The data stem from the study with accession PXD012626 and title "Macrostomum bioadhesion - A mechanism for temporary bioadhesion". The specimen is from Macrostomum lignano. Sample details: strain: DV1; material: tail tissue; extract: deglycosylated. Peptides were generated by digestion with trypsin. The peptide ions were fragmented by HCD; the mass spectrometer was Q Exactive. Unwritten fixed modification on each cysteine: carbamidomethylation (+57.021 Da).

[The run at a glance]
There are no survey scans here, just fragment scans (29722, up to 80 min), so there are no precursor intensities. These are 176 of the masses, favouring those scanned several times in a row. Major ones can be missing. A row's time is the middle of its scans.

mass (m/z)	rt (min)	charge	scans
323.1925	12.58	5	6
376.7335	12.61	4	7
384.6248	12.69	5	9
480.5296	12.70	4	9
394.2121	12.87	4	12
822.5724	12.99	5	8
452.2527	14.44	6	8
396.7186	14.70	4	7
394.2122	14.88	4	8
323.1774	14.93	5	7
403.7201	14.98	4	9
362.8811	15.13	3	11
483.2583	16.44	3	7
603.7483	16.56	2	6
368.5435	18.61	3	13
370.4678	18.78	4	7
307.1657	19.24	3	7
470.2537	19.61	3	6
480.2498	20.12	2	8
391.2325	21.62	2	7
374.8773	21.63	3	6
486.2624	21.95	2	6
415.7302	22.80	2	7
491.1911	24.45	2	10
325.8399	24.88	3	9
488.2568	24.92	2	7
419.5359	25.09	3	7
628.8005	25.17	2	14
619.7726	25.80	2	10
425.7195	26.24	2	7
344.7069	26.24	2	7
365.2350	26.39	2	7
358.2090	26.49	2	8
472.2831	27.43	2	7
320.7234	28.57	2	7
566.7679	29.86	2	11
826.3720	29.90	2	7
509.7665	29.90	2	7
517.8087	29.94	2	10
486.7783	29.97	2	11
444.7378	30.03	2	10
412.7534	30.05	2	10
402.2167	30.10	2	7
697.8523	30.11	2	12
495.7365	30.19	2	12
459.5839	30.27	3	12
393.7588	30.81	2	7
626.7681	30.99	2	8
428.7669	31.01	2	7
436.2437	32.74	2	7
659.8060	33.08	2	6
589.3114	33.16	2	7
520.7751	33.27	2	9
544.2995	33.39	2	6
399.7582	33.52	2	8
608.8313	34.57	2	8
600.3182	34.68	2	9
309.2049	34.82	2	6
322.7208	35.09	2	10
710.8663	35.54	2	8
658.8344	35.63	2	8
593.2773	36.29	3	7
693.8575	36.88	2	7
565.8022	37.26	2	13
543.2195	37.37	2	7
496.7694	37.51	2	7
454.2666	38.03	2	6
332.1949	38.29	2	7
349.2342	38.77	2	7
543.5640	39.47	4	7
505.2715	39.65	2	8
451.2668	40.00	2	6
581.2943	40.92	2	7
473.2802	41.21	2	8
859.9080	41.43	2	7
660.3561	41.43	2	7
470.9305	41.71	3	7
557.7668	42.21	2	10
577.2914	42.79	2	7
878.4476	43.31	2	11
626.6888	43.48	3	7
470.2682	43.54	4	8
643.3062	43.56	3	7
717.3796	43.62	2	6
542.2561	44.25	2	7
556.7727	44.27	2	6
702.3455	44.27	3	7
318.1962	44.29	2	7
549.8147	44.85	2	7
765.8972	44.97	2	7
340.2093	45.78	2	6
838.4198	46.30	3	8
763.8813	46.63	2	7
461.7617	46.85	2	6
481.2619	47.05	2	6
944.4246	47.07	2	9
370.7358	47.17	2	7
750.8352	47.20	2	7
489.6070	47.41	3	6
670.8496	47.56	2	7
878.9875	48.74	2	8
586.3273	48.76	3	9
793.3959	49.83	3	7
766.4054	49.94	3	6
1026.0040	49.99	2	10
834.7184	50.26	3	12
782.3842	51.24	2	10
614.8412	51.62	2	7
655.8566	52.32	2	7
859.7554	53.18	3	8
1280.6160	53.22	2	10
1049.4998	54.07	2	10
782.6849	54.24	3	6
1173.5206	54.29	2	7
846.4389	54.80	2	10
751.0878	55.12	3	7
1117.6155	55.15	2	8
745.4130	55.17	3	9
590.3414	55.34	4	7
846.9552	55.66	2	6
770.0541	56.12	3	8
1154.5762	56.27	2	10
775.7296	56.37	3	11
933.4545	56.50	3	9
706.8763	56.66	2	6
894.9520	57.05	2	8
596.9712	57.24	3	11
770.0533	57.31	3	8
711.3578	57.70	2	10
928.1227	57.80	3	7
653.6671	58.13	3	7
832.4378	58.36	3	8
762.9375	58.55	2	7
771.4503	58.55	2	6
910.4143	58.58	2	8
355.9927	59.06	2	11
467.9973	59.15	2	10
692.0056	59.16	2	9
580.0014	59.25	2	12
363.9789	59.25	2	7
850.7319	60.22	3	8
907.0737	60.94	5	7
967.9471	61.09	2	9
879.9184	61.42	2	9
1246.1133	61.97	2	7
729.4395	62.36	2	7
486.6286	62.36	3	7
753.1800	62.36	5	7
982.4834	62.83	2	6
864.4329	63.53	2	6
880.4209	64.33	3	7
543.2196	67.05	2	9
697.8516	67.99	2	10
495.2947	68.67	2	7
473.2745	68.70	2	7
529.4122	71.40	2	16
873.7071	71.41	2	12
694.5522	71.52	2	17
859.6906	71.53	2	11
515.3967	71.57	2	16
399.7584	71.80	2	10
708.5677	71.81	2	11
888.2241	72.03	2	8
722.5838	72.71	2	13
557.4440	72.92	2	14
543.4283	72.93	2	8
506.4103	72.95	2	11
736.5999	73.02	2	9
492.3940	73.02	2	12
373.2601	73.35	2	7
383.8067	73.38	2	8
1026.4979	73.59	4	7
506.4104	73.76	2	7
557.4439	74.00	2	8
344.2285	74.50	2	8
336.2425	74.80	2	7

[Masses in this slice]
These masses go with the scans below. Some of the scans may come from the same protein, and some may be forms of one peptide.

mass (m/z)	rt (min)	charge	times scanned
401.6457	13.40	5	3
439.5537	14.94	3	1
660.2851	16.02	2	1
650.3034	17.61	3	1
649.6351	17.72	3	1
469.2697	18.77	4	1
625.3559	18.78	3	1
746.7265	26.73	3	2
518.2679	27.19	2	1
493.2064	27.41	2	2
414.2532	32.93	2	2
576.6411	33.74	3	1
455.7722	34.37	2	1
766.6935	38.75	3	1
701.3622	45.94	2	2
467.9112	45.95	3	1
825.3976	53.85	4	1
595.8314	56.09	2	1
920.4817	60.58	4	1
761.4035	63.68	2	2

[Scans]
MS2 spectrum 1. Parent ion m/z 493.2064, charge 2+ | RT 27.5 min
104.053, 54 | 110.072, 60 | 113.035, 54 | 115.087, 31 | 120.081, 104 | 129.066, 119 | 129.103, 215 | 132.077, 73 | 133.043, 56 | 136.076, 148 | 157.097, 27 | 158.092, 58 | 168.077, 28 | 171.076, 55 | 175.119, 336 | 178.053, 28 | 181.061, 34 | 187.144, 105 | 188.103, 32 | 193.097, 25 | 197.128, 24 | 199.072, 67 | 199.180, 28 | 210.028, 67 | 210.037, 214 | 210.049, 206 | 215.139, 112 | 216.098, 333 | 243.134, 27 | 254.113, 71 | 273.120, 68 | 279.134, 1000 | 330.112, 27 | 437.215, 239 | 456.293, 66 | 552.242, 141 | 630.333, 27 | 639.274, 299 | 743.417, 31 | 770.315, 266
Ions assigned: 104.053 = imm M, 120.081 = imm F, 158.092 = y1-NH3, 175.119 = y1, 188.103 = a2, 199.072 = b2-NH3, 216.098 = b2, 273.120 = y2-NH3, 330.112 = b3-NH3, 437.215 = y3, 552.242 = y4, 639.274 = y5, 770.315 = y6
Potential peptides:
1. TNMSDFDR, 99%
Source protein: Large ribosomal subunit protein eL14 (A0A1I8HNV9)

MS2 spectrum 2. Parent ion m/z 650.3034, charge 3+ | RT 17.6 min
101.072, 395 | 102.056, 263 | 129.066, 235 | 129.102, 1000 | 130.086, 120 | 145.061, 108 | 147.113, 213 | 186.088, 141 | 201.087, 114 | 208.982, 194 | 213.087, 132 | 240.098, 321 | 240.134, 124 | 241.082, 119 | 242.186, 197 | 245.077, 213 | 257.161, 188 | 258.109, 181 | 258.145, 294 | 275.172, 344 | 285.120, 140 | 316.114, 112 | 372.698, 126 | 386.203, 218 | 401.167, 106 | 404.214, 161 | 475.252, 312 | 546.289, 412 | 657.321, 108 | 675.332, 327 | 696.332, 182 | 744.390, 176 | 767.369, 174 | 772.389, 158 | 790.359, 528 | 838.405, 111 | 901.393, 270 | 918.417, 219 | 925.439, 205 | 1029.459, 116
Ions assigned: 101.072 = imm Q, 102.056 = imm E, 129.102 = y1-H2O, 130.086 = y1-NH3, 147.113 = y1, 186.088 = int(GQ), 201.087 = int(EA), 240.098 = int(QE-H2O), 242.186 = b2, 245.077 = int(DE), 257.161 = y2-H2O, 258.109 = int(QE), 258.145 = y2-NH3, 275.172 = y2, 316.114 = int(DEA), 386.203 = y3-H2O, 401.167 = int(EAAE), 404.214 = y3, 475.252 = y4, 546.289 = y5, 657.321 = y6-H2O, 675.332 = y6, 744.390 = a7, 772.389 = b7, 790.359 = y7, 901.393 = y8-NH3, 918.417 = y8
Potential peptides:
1. LKDETGQEQQDEAAEQK as its M+2 isotope, 99%
Source protein: RIIa domain-containing protein (A0A1I8IAU9)

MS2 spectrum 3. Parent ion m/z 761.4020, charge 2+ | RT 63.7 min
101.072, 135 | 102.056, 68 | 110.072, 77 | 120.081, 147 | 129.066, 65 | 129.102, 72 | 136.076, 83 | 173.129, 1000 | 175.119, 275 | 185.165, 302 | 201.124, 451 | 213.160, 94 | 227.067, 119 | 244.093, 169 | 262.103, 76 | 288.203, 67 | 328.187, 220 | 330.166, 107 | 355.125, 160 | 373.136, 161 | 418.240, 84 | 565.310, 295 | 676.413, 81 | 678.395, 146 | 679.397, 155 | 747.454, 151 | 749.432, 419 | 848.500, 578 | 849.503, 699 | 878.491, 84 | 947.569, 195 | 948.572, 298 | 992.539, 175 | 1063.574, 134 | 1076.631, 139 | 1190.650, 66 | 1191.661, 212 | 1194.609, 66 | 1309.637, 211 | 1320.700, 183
Ions assigned: 101.072 = imm Q, 120.081 = imm F, 175.119 = y1, 185.165 = a2, 213.160 = b2, 288.203 = y2, 328.187 = b3, 676.413 = y5, 747.454 = y6, 878.491 = y7, 992.539 = y8, 1063.574 = y9, 1194.609 = y10, 1309.637 = y11
Potential peptides:
1. IVDMANMAFQLLR, 99%
Source protein: C-CAP/cofactor C-like domain-containing protein (BOX15_Mlig009264g1, A0A267GS73)

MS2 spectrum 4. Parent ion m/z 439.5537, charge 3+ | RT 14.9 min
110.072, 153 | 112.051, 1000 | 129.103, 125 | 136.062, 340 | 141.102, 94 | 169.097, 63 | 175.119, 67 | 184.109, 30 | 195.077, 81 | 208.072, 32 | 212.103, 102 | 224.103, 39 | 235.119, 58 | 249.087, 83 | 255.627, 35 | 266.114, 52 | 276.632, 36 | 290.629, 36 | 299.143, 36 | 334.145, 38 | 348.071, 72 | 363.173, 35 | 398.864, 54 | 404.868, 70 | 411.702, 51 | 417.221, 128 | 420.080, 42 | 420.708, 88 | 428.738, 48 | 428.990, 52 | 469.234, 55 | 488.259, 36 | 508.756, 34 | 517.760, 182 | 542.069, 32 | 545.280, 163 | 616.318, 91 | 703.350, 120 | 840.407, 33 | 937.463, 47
Ions assigned: 110.072 = imm H, 141.102 = int(PA-CO), 169.097 = int(PA), 175.119 = y1, 184.109 = a2, 195.077 = b2-NH3, 212.103 = b2, 235.119 = int(PH), 266.114 = b3-NH3, 299.143 = b6-NH3^2, 411.702 = y10-H2O^2, 417.221 = y5, 420.708 = y10^2, 469.234 = y11^2, 488.259 = y6, 508.756 = y12-H2O^2, 517.760 = y12^2, 545.280 = y7, 616.318 = y8, 703.350 = y9, 840.407 = y10, 937.463 = y11
Potential peptides:
1. NPAPPHSAGAGGGAR, 99%
Source protein: non-specific serine/threonine protein kinase (A0A1I8IY24)

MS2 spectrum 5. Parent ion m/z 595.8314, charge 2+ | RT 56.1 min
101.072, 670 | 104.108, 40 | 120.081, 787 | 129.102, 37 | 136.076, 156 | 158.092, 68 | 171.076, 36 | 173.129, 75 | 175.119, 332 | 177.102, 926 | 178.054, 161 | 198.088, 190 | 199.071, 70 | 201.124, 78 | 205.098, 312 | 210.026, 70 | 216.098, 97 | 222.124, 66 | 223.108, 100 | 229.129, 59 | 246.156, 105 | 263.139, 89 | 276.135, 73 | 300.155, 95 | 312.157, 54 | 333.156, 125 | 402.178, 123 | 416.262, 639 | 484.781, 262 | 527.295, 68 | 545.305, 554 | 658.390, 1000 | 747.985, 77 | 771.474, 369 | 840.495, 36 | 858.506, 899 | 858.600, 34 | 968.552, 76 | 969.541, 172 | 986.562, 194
Ions assigned: 101.072 = imm Q, 120.081 = imm F, 158.092 = y1-NH3, 173.129 = int(SL-CO), 175.119 = y1, 177.102 = a2, 198.088 = int(QS-H2O), 201.124 = int(SL), 205.098 = b2, 216.098 = int(QS), 229.129 = y2-NH3, 246.156 = y2, 276.135 = int(FQ), 300.155 = int(LEG), 333.156 = b3, 402.178 = b4-H2O, 416.262 = y4, 484.781 = y9-H2O^2, 527.295 = y5-H2O, 545.305 = y5, 658.390 = y6, 771.474 = y7, 840.495 = y8-H2O, 858.506 = y8, 968.552 = y9-H2O, 969.541 = y9-NH3, 986.562 = y9
Potential peptides:
1. GFQSLLEGLAR, 99%
Source protein: RIIa domain-containing protein (A0A1I8IAU9)

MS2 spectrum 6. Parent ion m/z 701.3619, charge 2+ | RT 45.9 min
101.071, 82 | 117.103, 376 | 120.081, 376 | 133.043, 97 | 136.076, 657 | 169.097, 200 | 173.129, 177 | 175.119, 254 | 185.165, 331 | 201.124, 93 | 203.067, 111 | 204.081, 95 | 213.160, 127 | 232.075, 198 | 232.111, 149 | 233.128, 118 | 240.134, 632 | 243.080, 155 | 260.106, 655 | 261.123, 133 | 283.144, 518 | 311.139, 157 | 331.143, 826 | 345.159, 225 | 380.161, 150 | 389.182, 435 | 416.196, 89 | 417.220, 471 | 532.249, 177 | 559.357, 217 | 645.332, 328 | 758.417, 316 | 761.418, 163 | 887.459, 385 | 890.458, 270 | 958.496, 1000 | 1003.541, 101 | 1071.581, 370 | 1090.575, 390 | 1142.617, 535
Ions assigned: 101.071 = imm Q, 133.043 = imm C(cam), 175.119 = y1, 204.081 = int(CA-CO), 232.075 = int(CA), 232.111 = a2, 260.106 = b2, 331.143 = b3, 345.159 = int(CAI), 416.196 = int(CAIA), 417.220 = y3, 532.249 = y4, 645.332 = y5, 758.417 = y6, 887.459 = y7, 958.496 = y8, 1071.581 = y9, 1142.617 = y10
Potential peptides:
1. VCAIAEIIDQNR, 99%
Source protein: Large ribosomal subunit protein eL14 (A0A1I8HNV9)

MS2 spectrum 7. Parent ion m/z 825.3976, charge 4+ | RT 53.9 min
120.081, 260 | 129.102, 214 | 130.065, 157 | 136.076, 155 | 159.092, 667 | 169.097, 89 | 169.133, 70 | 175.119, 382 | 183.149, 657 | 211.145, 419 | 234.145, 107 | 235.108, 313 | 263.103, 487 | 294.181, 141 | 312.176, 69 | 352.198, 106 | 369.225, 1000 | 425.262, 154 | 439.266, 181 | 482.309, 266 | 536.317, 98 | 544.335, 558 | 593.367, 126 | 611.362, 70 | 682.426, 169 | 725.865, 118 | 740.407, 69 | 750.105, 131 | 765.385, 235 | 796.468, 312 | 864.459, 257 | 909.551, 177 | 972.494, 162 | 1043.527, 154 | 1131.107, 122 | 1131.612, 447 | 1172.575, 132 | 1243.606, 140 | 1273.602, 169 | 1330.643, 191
Ions assigned: 159.092 = imm W, 175.119 = y1, 312.176 = y2, 352.198 = int(HLT), 425.262 = y3, 611.362 = y5, 740.407 = y6, 765.385 = b7, 864.459 = b8, 972.494 = y8, 1043.527 = y9, 1172.575 = y10, 1243.606 = y11, 1330.643 = y12
Potential peptides:
1. ENHLTGLVWGGSGGSSGGTAAASAEATMESVLHR as its M+1 isotope, 90%
Source protein: C-CAP/cofactor C-like domain-containing protein (BOX15_Mlig009264g1, A0A267GS73)

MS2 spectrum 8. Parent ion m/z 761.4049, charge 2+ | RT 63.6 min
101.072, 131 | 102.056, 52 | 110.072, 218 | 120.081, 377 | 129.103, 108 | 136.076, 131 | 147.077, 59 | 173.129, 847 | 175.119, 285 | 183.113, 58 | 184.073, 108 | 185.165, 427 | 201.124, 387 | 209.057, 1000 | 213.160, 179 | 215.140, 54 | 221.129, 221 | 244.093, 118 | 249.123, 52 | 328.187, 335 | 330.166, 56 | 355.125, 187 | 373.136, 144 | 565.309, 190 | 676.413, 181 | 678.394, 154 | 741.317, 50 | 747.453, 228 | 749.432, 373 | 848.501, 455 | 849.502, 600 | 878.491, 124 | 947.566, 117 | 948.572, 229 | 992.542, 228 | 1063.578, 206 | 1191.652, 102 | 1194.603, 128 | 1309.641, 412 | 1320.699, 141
Same precursor as scan 3 and at about the same time. Shared peaks include scan 3's y1, y5, y6, y7, y8, y9, y10 and y11.
Ions assigned: 101.072 = imm Q, 120.081 = imm F, 175.119 = y1, 185.165 = a2, 213.160 = b2, 328.187 = b3, 676.413 = y5, 747.453 = y6, 878.491 = y7, 992.542 = y8, 1063.578 = y9, 1194.603 = y10, 1309.641 = y11
Potential peptides:
1. IVDMANMAFQLLR, 90%
Source protein: C-CAP/cofactor C-like domain-containing protein (BOX15_Mlig009264g1, A0A267GS73)

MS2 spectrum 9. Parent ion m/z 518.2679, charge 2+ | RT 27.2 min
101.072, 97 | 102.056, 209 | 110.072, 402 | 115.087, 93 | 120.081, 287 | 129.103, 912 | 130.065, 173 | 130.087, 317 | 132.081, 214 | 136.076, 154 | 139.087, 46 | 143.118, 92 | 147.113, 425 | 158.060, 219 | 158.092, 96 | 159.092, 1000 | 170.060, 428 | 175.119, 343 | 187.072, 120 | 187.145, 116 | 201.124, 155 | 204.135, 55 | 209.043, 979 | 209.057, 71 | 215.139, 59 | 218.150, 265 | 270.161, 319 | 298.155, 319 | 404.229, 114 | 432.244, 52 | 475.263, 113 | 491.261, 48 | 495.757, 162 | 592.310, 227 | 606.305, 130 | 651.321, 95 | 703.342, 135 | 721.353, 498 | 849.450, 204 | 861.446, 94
Ions assigned: 102.056 = imm E, 129.103 = y1-H2O, 130.087 = y1-NH3, 147.113 = y1, 159.092 = imm W, 201.124 = y2-NH3, 218.150 = y2, 298.155 = b2-NH3, 404.229 = y3, 491.261 = y4, 592.310 = y5, 703.342 = y6-H2O, 721.353 = y6, 849.450 = y7
Potential peptides:
1. WKETSWAK, 99%
Source protein: Large ribosomal subunit protein eL14 (A0A1I8HNV9)

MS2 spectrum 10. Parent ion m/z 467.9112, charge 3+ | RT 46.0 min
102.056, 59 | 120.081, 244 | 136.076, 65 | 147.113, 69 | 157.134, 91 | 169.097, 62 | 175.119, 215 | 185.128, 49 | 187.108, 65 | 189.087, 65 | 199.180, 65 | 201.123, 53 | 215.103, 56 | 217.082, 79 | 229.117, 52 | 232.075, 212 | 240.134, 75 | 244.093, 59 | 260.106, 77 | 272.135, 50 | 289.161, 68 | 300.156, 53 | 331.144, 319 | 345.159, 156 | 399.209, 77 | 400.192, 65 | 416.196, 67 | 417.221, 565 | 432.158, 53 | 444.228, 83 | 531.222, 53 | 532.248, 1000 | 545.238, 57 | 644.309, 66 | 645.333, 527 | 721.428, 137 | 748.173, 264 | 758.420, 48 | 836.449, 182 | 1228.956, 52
Same neutral mass as scan 6, at another charge and at about the same time. Recurring here: scan 6's b2, b3, y1, y3, y4, y5 and y6.
Ions assigned: 102.056 = imm E, 157.134 = int(AI-CO), 175.119 = y1, 185.128 = int(AI), 201.123 = int(ID-CO), 229.117 = int(ID), 232.075 = int(CA), 244.093 = int(DQ), 260.106 = b2, 272.135 = y2-NH3, 289.161 = y2, 331.144 = b3, 345.159 = int(CAI), 399.209 = y3-H2O, 400.192 = y3-NH3, 416.196 = int(CAIA), 417.221 = y3, 444.228 = b4, 532.248 = y4, 644.309 = b6, 645.333 = y5, 758.420 = y6
Potential peptides:
1. VCAIAEIIDQNR, 99%
Source protein: Large ribosomal subunit protein eL14 (A0A1I8HNV9)

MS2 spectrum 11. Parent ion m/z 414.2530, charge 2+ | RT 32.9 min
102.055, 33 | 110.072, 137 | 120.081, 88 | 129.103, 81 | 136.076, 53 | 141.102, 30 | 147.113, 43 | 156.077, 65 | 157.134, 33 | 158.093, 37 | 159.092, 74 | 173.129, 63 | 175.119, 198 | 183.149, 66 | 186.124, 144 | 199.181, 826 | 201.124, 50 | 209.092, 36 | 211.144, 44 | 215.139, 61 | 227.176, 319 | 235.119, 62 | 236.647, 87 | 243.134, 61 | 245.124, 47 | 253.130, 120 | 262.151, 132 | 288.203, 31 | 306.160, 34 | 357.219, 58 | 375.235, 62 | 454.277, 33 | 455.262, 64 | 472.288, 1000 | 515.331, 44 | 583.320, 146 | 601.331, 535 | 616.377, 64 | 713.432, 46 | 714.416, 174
Ions assigned: 102.055 = imm E, 158.093 = y1-NH3, 173.129 = int(LS-CO), 175.119 = y1, 183.149 = int(PL-CO), 199.181 = a2, 201.124 = int(LS), 211.144 = int(PL), 215.139 = int(LE-CO), 227.176 = b2, 236.647 = y4^2, 243.134 = int(LE), 245.124 = y2-NH3, 262.151 = y2, 375.235 = y3, 454.277 = y4-H2O, 455.262 = y4-NH3, 472.288 = y4, 583.320 = y5-H2O, 601.331 = y5, 714.416 = y6
Potential peptides:
1. LLEPLSR, 98%
Source protein: C-CAP/cofactor C-like domain-containing protein (BOX15_Mlig009264g1, A0A267GS73)

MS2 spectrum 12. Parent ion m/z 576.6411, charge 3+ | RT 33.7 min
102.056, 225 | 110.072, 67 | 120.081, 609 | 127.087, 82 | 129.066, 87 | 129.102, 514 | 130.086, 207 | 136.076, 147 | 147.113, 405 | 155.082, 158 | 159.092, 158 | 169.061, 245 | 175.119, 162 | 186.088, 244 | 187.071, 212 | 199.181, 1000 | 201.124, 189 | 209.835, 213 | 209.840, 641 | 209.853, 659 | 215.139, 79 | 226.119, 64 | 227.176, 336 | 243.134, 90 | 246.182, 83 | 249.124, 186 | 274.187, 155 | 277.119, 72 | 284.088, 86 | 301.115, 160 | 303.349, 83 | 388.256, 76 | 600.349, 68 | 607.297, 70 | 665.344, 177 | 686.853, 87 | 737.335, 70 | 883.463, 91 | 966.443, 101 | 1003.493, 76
Ions assigned: 102.056 = imm E, 129.102 = y1-H2O, 130.086 = y1-NH3, 147.113 = y1, 199.181 = a2, 227.176 = b2, 246.182 = y2, 388.256 = y4, 686.853 = y13^2, 1003.493 = y9
Potential peptides:
1. IIEGPSKDELEEAAVK, 90%
Source protein: RIIa domain-containing protein (A0A1I8IAU9)

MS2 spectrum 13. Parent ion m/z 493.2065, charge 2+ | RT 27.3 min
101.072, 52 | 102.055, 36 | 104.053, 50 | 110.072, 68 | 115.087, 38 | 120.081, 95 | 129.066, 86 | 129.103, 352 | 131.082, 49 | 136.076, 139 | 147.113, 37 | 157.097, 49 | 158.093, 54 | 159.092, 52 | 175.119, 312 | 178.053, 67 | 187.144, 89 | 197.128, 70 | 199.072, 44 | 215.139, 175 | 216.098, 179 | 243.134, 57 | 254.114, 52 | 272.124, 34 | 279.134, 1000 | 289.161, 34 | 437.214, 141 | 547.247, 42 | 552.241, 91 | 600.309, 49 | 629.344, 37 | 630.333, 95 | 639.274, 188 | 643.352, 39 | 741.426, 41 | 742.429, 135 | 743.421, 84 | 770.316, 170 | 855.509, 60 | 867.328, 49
Same precursor as scan 1 and at about the same time. Shared peaks include that scan's b2, y1, y3, y4, y5 and y6.
Ions assigned: 104.053 = imm M, 120.081 = imm F, 158.093 = y1-NH3, 175.119 = y1, 199.072 = b2-NH3, 216.098 = b2, 437.214 = y3, 552.241 = y4, 639.274 = y5, 770.316 = y6, 867.328 = y7-NH3
Potential peptides:
1. TNMSDFDR, 99%
Source protein: Large ribosomal subunit protein eL14 (A0A1I8HNV9)

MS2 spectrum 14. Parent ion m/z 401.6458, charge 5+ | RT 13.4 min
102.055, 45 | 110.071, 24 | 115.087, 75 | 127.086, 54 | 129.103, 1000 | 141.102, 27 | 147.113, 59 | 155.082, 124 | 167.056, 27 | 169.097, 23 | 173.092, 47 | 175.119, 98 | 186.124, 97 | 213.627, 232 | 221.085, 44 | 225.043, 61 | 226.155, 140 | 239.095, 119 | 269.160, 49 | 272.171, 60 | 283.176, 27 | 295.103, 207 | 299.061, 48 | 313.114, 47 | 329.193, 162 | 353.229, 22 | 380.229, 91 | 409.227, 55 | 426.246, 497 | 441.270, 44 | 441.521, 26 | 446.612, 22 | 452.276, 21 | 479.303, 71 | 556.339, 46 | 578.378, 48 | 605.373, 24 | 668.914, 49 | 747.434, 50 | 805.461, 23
Ions assigned: none made
Potential peptides: unknown

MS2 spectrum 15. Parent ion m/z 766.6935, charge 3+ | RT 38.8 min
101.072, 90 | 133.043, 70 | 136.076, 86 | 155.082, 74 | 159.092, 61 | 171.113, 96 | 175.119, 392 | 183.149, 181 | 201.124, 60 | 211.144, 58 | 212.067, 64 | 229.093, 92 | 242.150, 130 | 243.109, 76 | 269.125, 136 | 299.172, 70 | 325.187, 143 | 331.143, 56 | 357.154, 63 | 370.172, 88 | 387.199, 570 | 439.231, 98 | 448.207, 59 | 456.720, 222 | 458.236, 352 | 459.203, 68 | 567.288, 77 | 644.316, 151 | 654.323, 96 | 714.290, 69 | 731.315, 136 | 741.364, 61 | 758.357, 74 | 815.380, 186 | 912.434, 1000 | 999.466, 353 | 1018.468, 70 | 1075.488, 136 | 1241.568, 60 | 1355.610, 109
Ions assigned: none made
Potential peptides: not identified

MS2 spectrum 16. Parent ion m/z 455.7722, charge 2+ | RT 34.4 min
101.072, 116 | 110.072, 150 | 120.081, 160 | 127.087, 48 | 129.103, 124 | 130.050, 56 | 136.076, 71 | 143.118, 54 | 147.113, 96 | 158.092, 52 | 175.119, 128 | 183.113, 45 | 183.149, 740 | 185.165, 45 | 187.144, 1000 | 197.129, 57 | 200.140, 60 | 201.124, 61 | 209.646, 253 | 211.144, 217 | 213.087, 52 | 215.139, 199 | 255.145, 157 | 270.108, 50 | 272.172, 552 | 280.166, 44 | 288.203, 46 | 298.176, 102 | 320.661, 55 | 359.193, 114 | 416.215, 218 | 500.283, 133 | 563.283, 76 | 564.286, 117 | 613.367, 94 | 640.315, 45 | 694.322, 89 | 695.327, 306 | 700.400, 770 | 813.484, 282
Ions assigned: 158.092 = y1-NH3, 175.119 = y1, 183.113 = int(LS-H2O), 183.149 = a2, 201.124 = int(LS), 211.144 = b2, 255.145 = y2-NH3, 272.172 = y2, 280.166 = b3-H2O, 298.176 = b3, 500.283 = y4, 613.367 = y5, 700.400 = y6, 813.484 = y7
Potential peptides:
1. PLSLVEPR, 90%

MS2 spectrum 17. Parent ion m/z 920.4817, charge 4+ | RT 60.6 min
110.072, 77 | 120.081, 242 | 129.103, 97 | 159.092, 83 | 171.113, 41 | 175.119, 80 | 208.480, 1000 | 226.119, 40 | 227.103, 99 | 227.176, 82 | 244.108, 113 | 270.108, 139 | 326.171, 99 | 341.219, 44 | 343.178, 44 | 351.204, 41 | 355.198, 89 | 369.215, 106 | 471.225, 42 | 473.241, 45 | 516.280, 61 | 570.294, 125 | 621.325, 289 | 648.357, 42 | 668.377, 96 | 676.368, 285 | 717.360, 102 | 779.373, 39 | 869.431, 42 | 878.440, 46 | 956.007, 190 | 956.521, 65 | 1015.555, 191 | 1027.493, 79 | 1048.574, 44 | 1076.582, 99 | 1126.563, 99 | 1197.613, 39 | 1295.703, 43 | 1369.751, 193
Ions assigned: 110.072 = imm H, 120.081 = imm F, 159.092 = imm W, 175.119 = y1, 343.178 = int(GWV), 355.198 = int(PEK), 473.241 = int(PFVE), 676.368 = y12-H2O^2, 869.431 = b8, 956.007 = y17^2, 1015.555 = y9, 1027.493 = b10, 1076.582 = y20^2, 1126.563 = b11, 1197.613 = b12, 1369.751 = y12
Potential peptides:
1. ASAQFNHLSAVAESIGALGWVAQPEKPAPFVESLR as its M+1 isotope, 90%
Source protein: C-CAP/cofactor C-like domain-containing protein (BOX15_Mlig009264g1, A0A267GS73)

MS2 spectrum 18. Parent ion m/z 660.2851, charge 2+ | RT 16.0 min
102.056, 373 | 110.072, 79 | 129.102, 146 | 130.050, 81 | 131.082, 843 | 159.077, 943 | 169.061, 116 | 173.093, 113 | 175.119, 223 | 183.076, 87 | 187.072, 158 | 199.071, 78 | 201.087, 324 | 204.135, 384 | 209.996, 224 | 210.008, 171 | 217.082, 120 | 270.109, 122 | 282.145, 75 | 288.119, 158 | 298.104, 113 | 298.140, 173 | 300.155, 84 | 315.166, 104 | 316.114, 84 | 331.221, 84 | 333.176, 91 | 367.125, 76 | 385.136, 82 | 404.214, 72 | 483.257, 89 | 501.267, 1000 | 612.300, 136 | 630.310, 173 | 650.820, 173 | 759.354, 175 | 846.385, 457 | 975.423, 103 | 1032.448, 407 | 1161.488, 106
Ions assigned: 102.056 = imm E, 129.102 = y1-H2O, 131.082 = a2, 159.077 = b2, 169.061 = int(EG-H2O), 173.093 = int(AE-CO), 183.076 = int(AE-H2O), 187.072 = int(EG), 199.071 = int(ES-H2O), 201.087 = int(AE), 204.135 = y2, 217.082 = int(ES), 270.109 = b3-H2O, 288.119 = b3, 298.104 = int(EGE-H2O), 298.140 = int(EPA), 315.166 = y3-H2O, 316.114 = int(EGE), 333.176 = y3, 404.214 = y4, 483.257 = y5-H2O, 501.267 = y5, 612.300 = y6-H2O, 630.310 = y6, 759.354 = y7, 846.385 = y8, 975.423 = y9, 1032.448 = y10, 1161.488 = y11
Potential peptides:
1. SAEGESEEPAEGK, 99%
Source protein: RIIa domain-containing protein (A0A1I8IAU9)

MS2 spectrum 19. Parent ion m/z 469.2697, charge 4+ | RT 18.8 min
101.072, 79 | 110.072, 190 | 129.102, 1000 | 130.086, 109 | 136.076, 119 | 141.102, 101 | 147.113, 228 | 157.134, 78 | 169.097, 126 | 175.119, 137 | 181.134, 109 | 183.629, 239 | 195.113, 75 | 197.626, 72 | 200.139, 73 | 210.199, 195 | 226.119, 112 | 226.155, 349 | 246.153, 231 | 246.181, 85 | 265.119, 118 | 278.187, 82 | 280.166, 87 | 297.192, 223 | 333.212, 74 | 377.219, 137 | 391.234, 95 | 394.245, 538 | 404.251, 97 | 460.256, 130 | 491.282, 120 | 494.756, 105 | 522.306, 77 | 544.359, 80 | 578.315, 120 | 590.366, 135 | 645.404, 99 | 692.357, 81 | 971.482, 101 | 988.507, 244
Ions assigned: 129.102 = y1-H2O, 130.086 = y1-NH3, 141.102 = int(AP-CO), 147.113 = y1, 169.097 = int(AP), 195.113 = int(PP), 197.626 = b4^2, 200.139 = b2, 226.119 = int(PGA), 226.155 = int(PK), 246.153 = b5^2, 246.181 = y2, 280.166 = b3-NH3, 297.192 = b3, 333.212 = y3, 377.219 = b4-NH3, 391.234 = int(PPPV), 394.245 = b4, 404.251 = y4, 491.282 = y5, 494.756 = y11^2, 522.306 = int(PKPGAA), 578.315 = y6, 590.366 = b6, 692.357 = y7, 971.482 = y11-NH3, 988.507 = y11
Potential peptides:
1. KAPPPVAPKPGAANSSASVK, 99%
Source protein: C-CAP/cofactor C-like domain-containing protein (BOX15_Mlig009264g1, A0A267GS73)

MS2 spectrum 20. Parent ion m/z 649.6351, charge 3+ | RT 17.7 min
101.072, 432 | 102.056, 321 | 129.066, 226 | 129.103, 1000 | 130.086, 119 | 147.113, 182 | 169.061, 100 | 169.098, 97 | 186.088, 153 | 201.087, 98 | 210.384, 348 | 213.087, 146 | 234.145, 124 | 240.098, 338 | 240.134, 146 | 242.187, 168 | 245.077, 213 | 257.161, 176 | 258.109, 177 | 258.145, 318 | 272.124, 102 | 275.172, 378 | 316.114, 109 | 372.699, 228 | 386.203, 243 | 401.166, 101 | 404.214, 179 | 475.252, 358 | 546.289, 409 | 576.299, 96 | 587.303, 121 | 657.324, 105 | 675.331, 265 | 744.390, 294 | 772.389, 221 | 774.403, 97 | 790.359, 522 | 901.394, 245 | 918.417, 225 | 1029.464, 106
Ions assigned: 101.072 = imm Q, 102.056 = imm E, 129.103 = y1-H2O, 130.086 = y1-NH3, 147.113 = y1, 186.088 = int(GQ), 201.087 = int(EA), 240.098 = int(QE-H2O), 242.187 = b2, 245.077 = int(DE), 257.161 = y2-H2O, 258.109 = int(QE), 258.145 = y2-NH3, 272.124 = int(EAA), 275.172 = y2, 316.114 = int(DEA), 386.203 = y3-H2O, 401.166 = int(EAAE), 404.214 = y3, 475.252 = y4, 546.289 = y5, 587.303 = b5, 657.324 = y6-H2O, 675.331 = y6, 744.390 = a7, 772.389 = b7, 790.359 = y7, 901.394 = y8-NH3, 918.417 = y8
Potential peptides:
1. LKDETGQEQQDEAAEQK, 99%
Source protein: RIIa domain-containing protein (A0A1I8IAU9)

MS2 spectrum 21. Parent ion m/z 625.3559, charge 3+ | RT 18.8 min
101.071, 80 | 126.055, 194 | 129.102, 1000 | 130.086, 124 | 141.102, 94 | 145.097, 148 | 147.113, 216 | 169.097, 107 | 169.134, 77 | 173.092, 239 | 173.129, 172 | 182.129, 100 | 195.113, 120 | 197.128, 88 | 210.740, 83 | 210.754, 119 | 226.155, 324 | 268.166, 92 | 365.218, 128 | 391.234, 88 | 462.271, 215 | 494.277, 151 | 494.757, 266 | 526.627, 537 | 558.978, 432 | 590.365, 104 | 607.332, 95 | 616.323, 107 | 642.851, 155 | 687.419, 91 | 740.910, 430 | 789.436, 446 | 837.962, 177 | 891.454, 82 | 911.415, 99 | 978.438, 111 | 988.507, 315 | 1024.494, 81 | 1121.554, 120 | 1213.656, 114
Same neutral mass as scan 19, at another charge and at about the same time. Shared peaks include scan 19's b6, y1, y11 and y11^2.
Ions assigned: 129.102 = y1-H2O, 130.086 = y1-NH3, 147.113 = y1, 182.129 = b2-H2O, 268.166 = int(PVA), 365.218 = int(PPVA), 391.234 = int(PPPV), 462.271 = int(PPPVA), 494.757 = y11^2, 526.627 = y17^3, 558.978 = y18^3, 590.365 = b6, 607.332 = y13^2, 642.851 = y14^2, 740.910 = y16^2, 789.436 = y17^2, 837.962 = y18^2, 891.454 = y10, 988.507 = y11, 1213.656 = y13
Potential peptides:
1. KAPPPVAPKPGAANSSASVK, 90%
Source protein: C-CAP/cofactor C-like domain-containing protein (BOX15_Mlig009264g1, A0A267GS73)

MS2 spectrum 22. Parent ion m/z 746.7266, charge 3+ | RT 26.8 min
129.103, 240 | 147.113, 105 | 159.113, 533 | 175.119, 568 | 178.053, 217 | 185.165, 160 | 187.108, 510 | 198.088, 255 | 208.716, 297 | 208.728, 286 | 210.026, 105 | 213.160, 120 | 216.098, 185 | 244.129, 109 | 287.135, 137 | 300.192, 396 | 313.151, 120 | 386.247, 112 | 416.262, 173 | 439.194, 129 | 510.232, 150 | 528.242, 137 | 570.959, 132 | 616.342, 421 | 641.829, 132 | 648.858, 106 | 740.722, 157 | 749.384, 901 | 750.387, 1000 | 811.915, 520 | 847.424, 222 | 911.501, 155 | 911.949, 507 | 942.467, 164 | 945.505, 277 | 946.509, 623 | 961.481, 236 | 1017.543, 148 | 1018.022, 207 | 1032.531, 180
Ions assigned: 159.113 = a2, 175.119 = y1, 185.165 = int(VL-CO), 187.108 = b2, 213.160 = int(VL), 300.192 = b3, 416.262 = y3, 616.342 = y5, 641.829 = y11^2, 648.858 = b12^2, 740.722 = prec-H2O^3, 811.915 = b15^2, 911.949 = b17^2, 942.467 = y8, 961.481 = y17-NH3^2, 1018.022 = y18-NH3^2, 1032.531 = b19^2
Potential peptides:
1. SVLVEASNRPSRPNDAELQR, 90%
Source protein: C-CAP/cofactor C-like domain-containing protein (BOX15_Mlig009264g1, A0A267GS73)

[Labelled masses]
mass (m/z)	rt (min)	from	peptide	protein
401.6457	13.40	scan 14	unknown	-
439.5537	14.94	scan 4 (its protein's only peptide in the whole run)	NPAPPHSAGAGGGAR	non-specific serine/threonine protein kinase (A0A1I8IY24) (rests on one peptide)
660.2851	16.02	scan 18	SAEGESEEPAEGK	RIIa domain-containing protein (A0A1I8IAU9)
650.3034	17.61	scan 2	LKDETGQEQQDEAAEQK as its M+2 isotope	RIIa domain-containing protein (A0A1I8IAU9)
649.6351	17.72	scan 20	LKDETGQEQQDEAAEQK	RIIa domain-containing protein (A0A1I8IAU9)
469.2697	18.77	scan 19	KAPPPVAPKPGAANSSASVK	C-CAP/cofactor C-like domain-containing protein (A0A267GS73)
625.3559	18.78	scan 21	KAPPPVAPKPGAANSSASVK	C-CAP/cofactor C-like domain-containing protein (A0A267GS73)
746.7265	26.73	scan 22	SVLVEASNRPSRPNDAELQR	C-CAP/cofactor C-like domain-containing protein (A0A267GS73)
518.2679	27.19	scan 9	WKETSWAK	Large ribosomal subunit protein eL14 (A0A1I8HNV9)
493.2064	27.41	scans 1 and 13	TNMSDFDR	Large ribosomal subunit protein eL14 (A0A1I8HNV9)
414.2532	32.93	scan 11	LLEPLSR	C-CAP/cofactor C-like domain-containing protein (A0A267GS73)
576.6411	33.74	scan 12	IIEGPSKDELEEAAVK	RIIa domain-containing protein (A0A1I8IAU9)
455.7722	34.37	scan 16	PLSLVEPR	-
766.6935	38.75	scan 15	unknown	-
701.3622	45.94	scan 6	VCAIAEIIDQNR	Large ribosomal subunit protein eL14 (A0A1I8HNV9)
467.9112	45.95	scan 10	VCAIAEIIDQNR	Large ribosomal subunit protein eL14 (A0A1I8HNV9)
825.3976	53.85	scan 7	ENHLTGLVWGGSGGSSGGTAAASAEATMESVLHR as its M+1 isotope	C-CAP/cofactor C-like domain-containing protein (A0A267GS73)
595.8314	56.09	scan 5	GFQSLLEGLAR	RIIa domain-containing protein (A0A1I8IAU9)
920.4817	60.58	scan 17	ASAQFNHLSAVAESIGALGWVAQPEKPAPFVESLR as its M+1 isotope	C-CAP/cofactor C-like domain-containing protein (A0A267GS73)
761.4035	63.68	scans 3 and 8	IVDMANMAFQLLR	C-CAP/cofactor C-like domain-containing protein (A0A267GS73)

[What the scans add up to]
- Scans 1, 6, 9, 10 and 13: 3 peptides of Large ribosomal subunit protein eL14 (A0A1I8HNV9). These scans cover residues 25-36, 87-94 and 103-110 of its 1140 residues.
- Scans 2, 5, 12, 18 and 20: 4 peptides of RIIa domain-containing protein (A0A1I8IAU9). These scans cover residues 15-25, 479-494, 709-725 and 837-849 of its 965 residues.
- Scans 3, 7, 8, 11, 17, 19, 21 and 22: 6 peptides of C-CAP/cofactor C-like domain-containing protein (BOX15_Mlig009264g1, A0A267GS73). These scans cover residues 76-102, 116-150, 194-227, 283-295 and 502-521 of its 685 residues.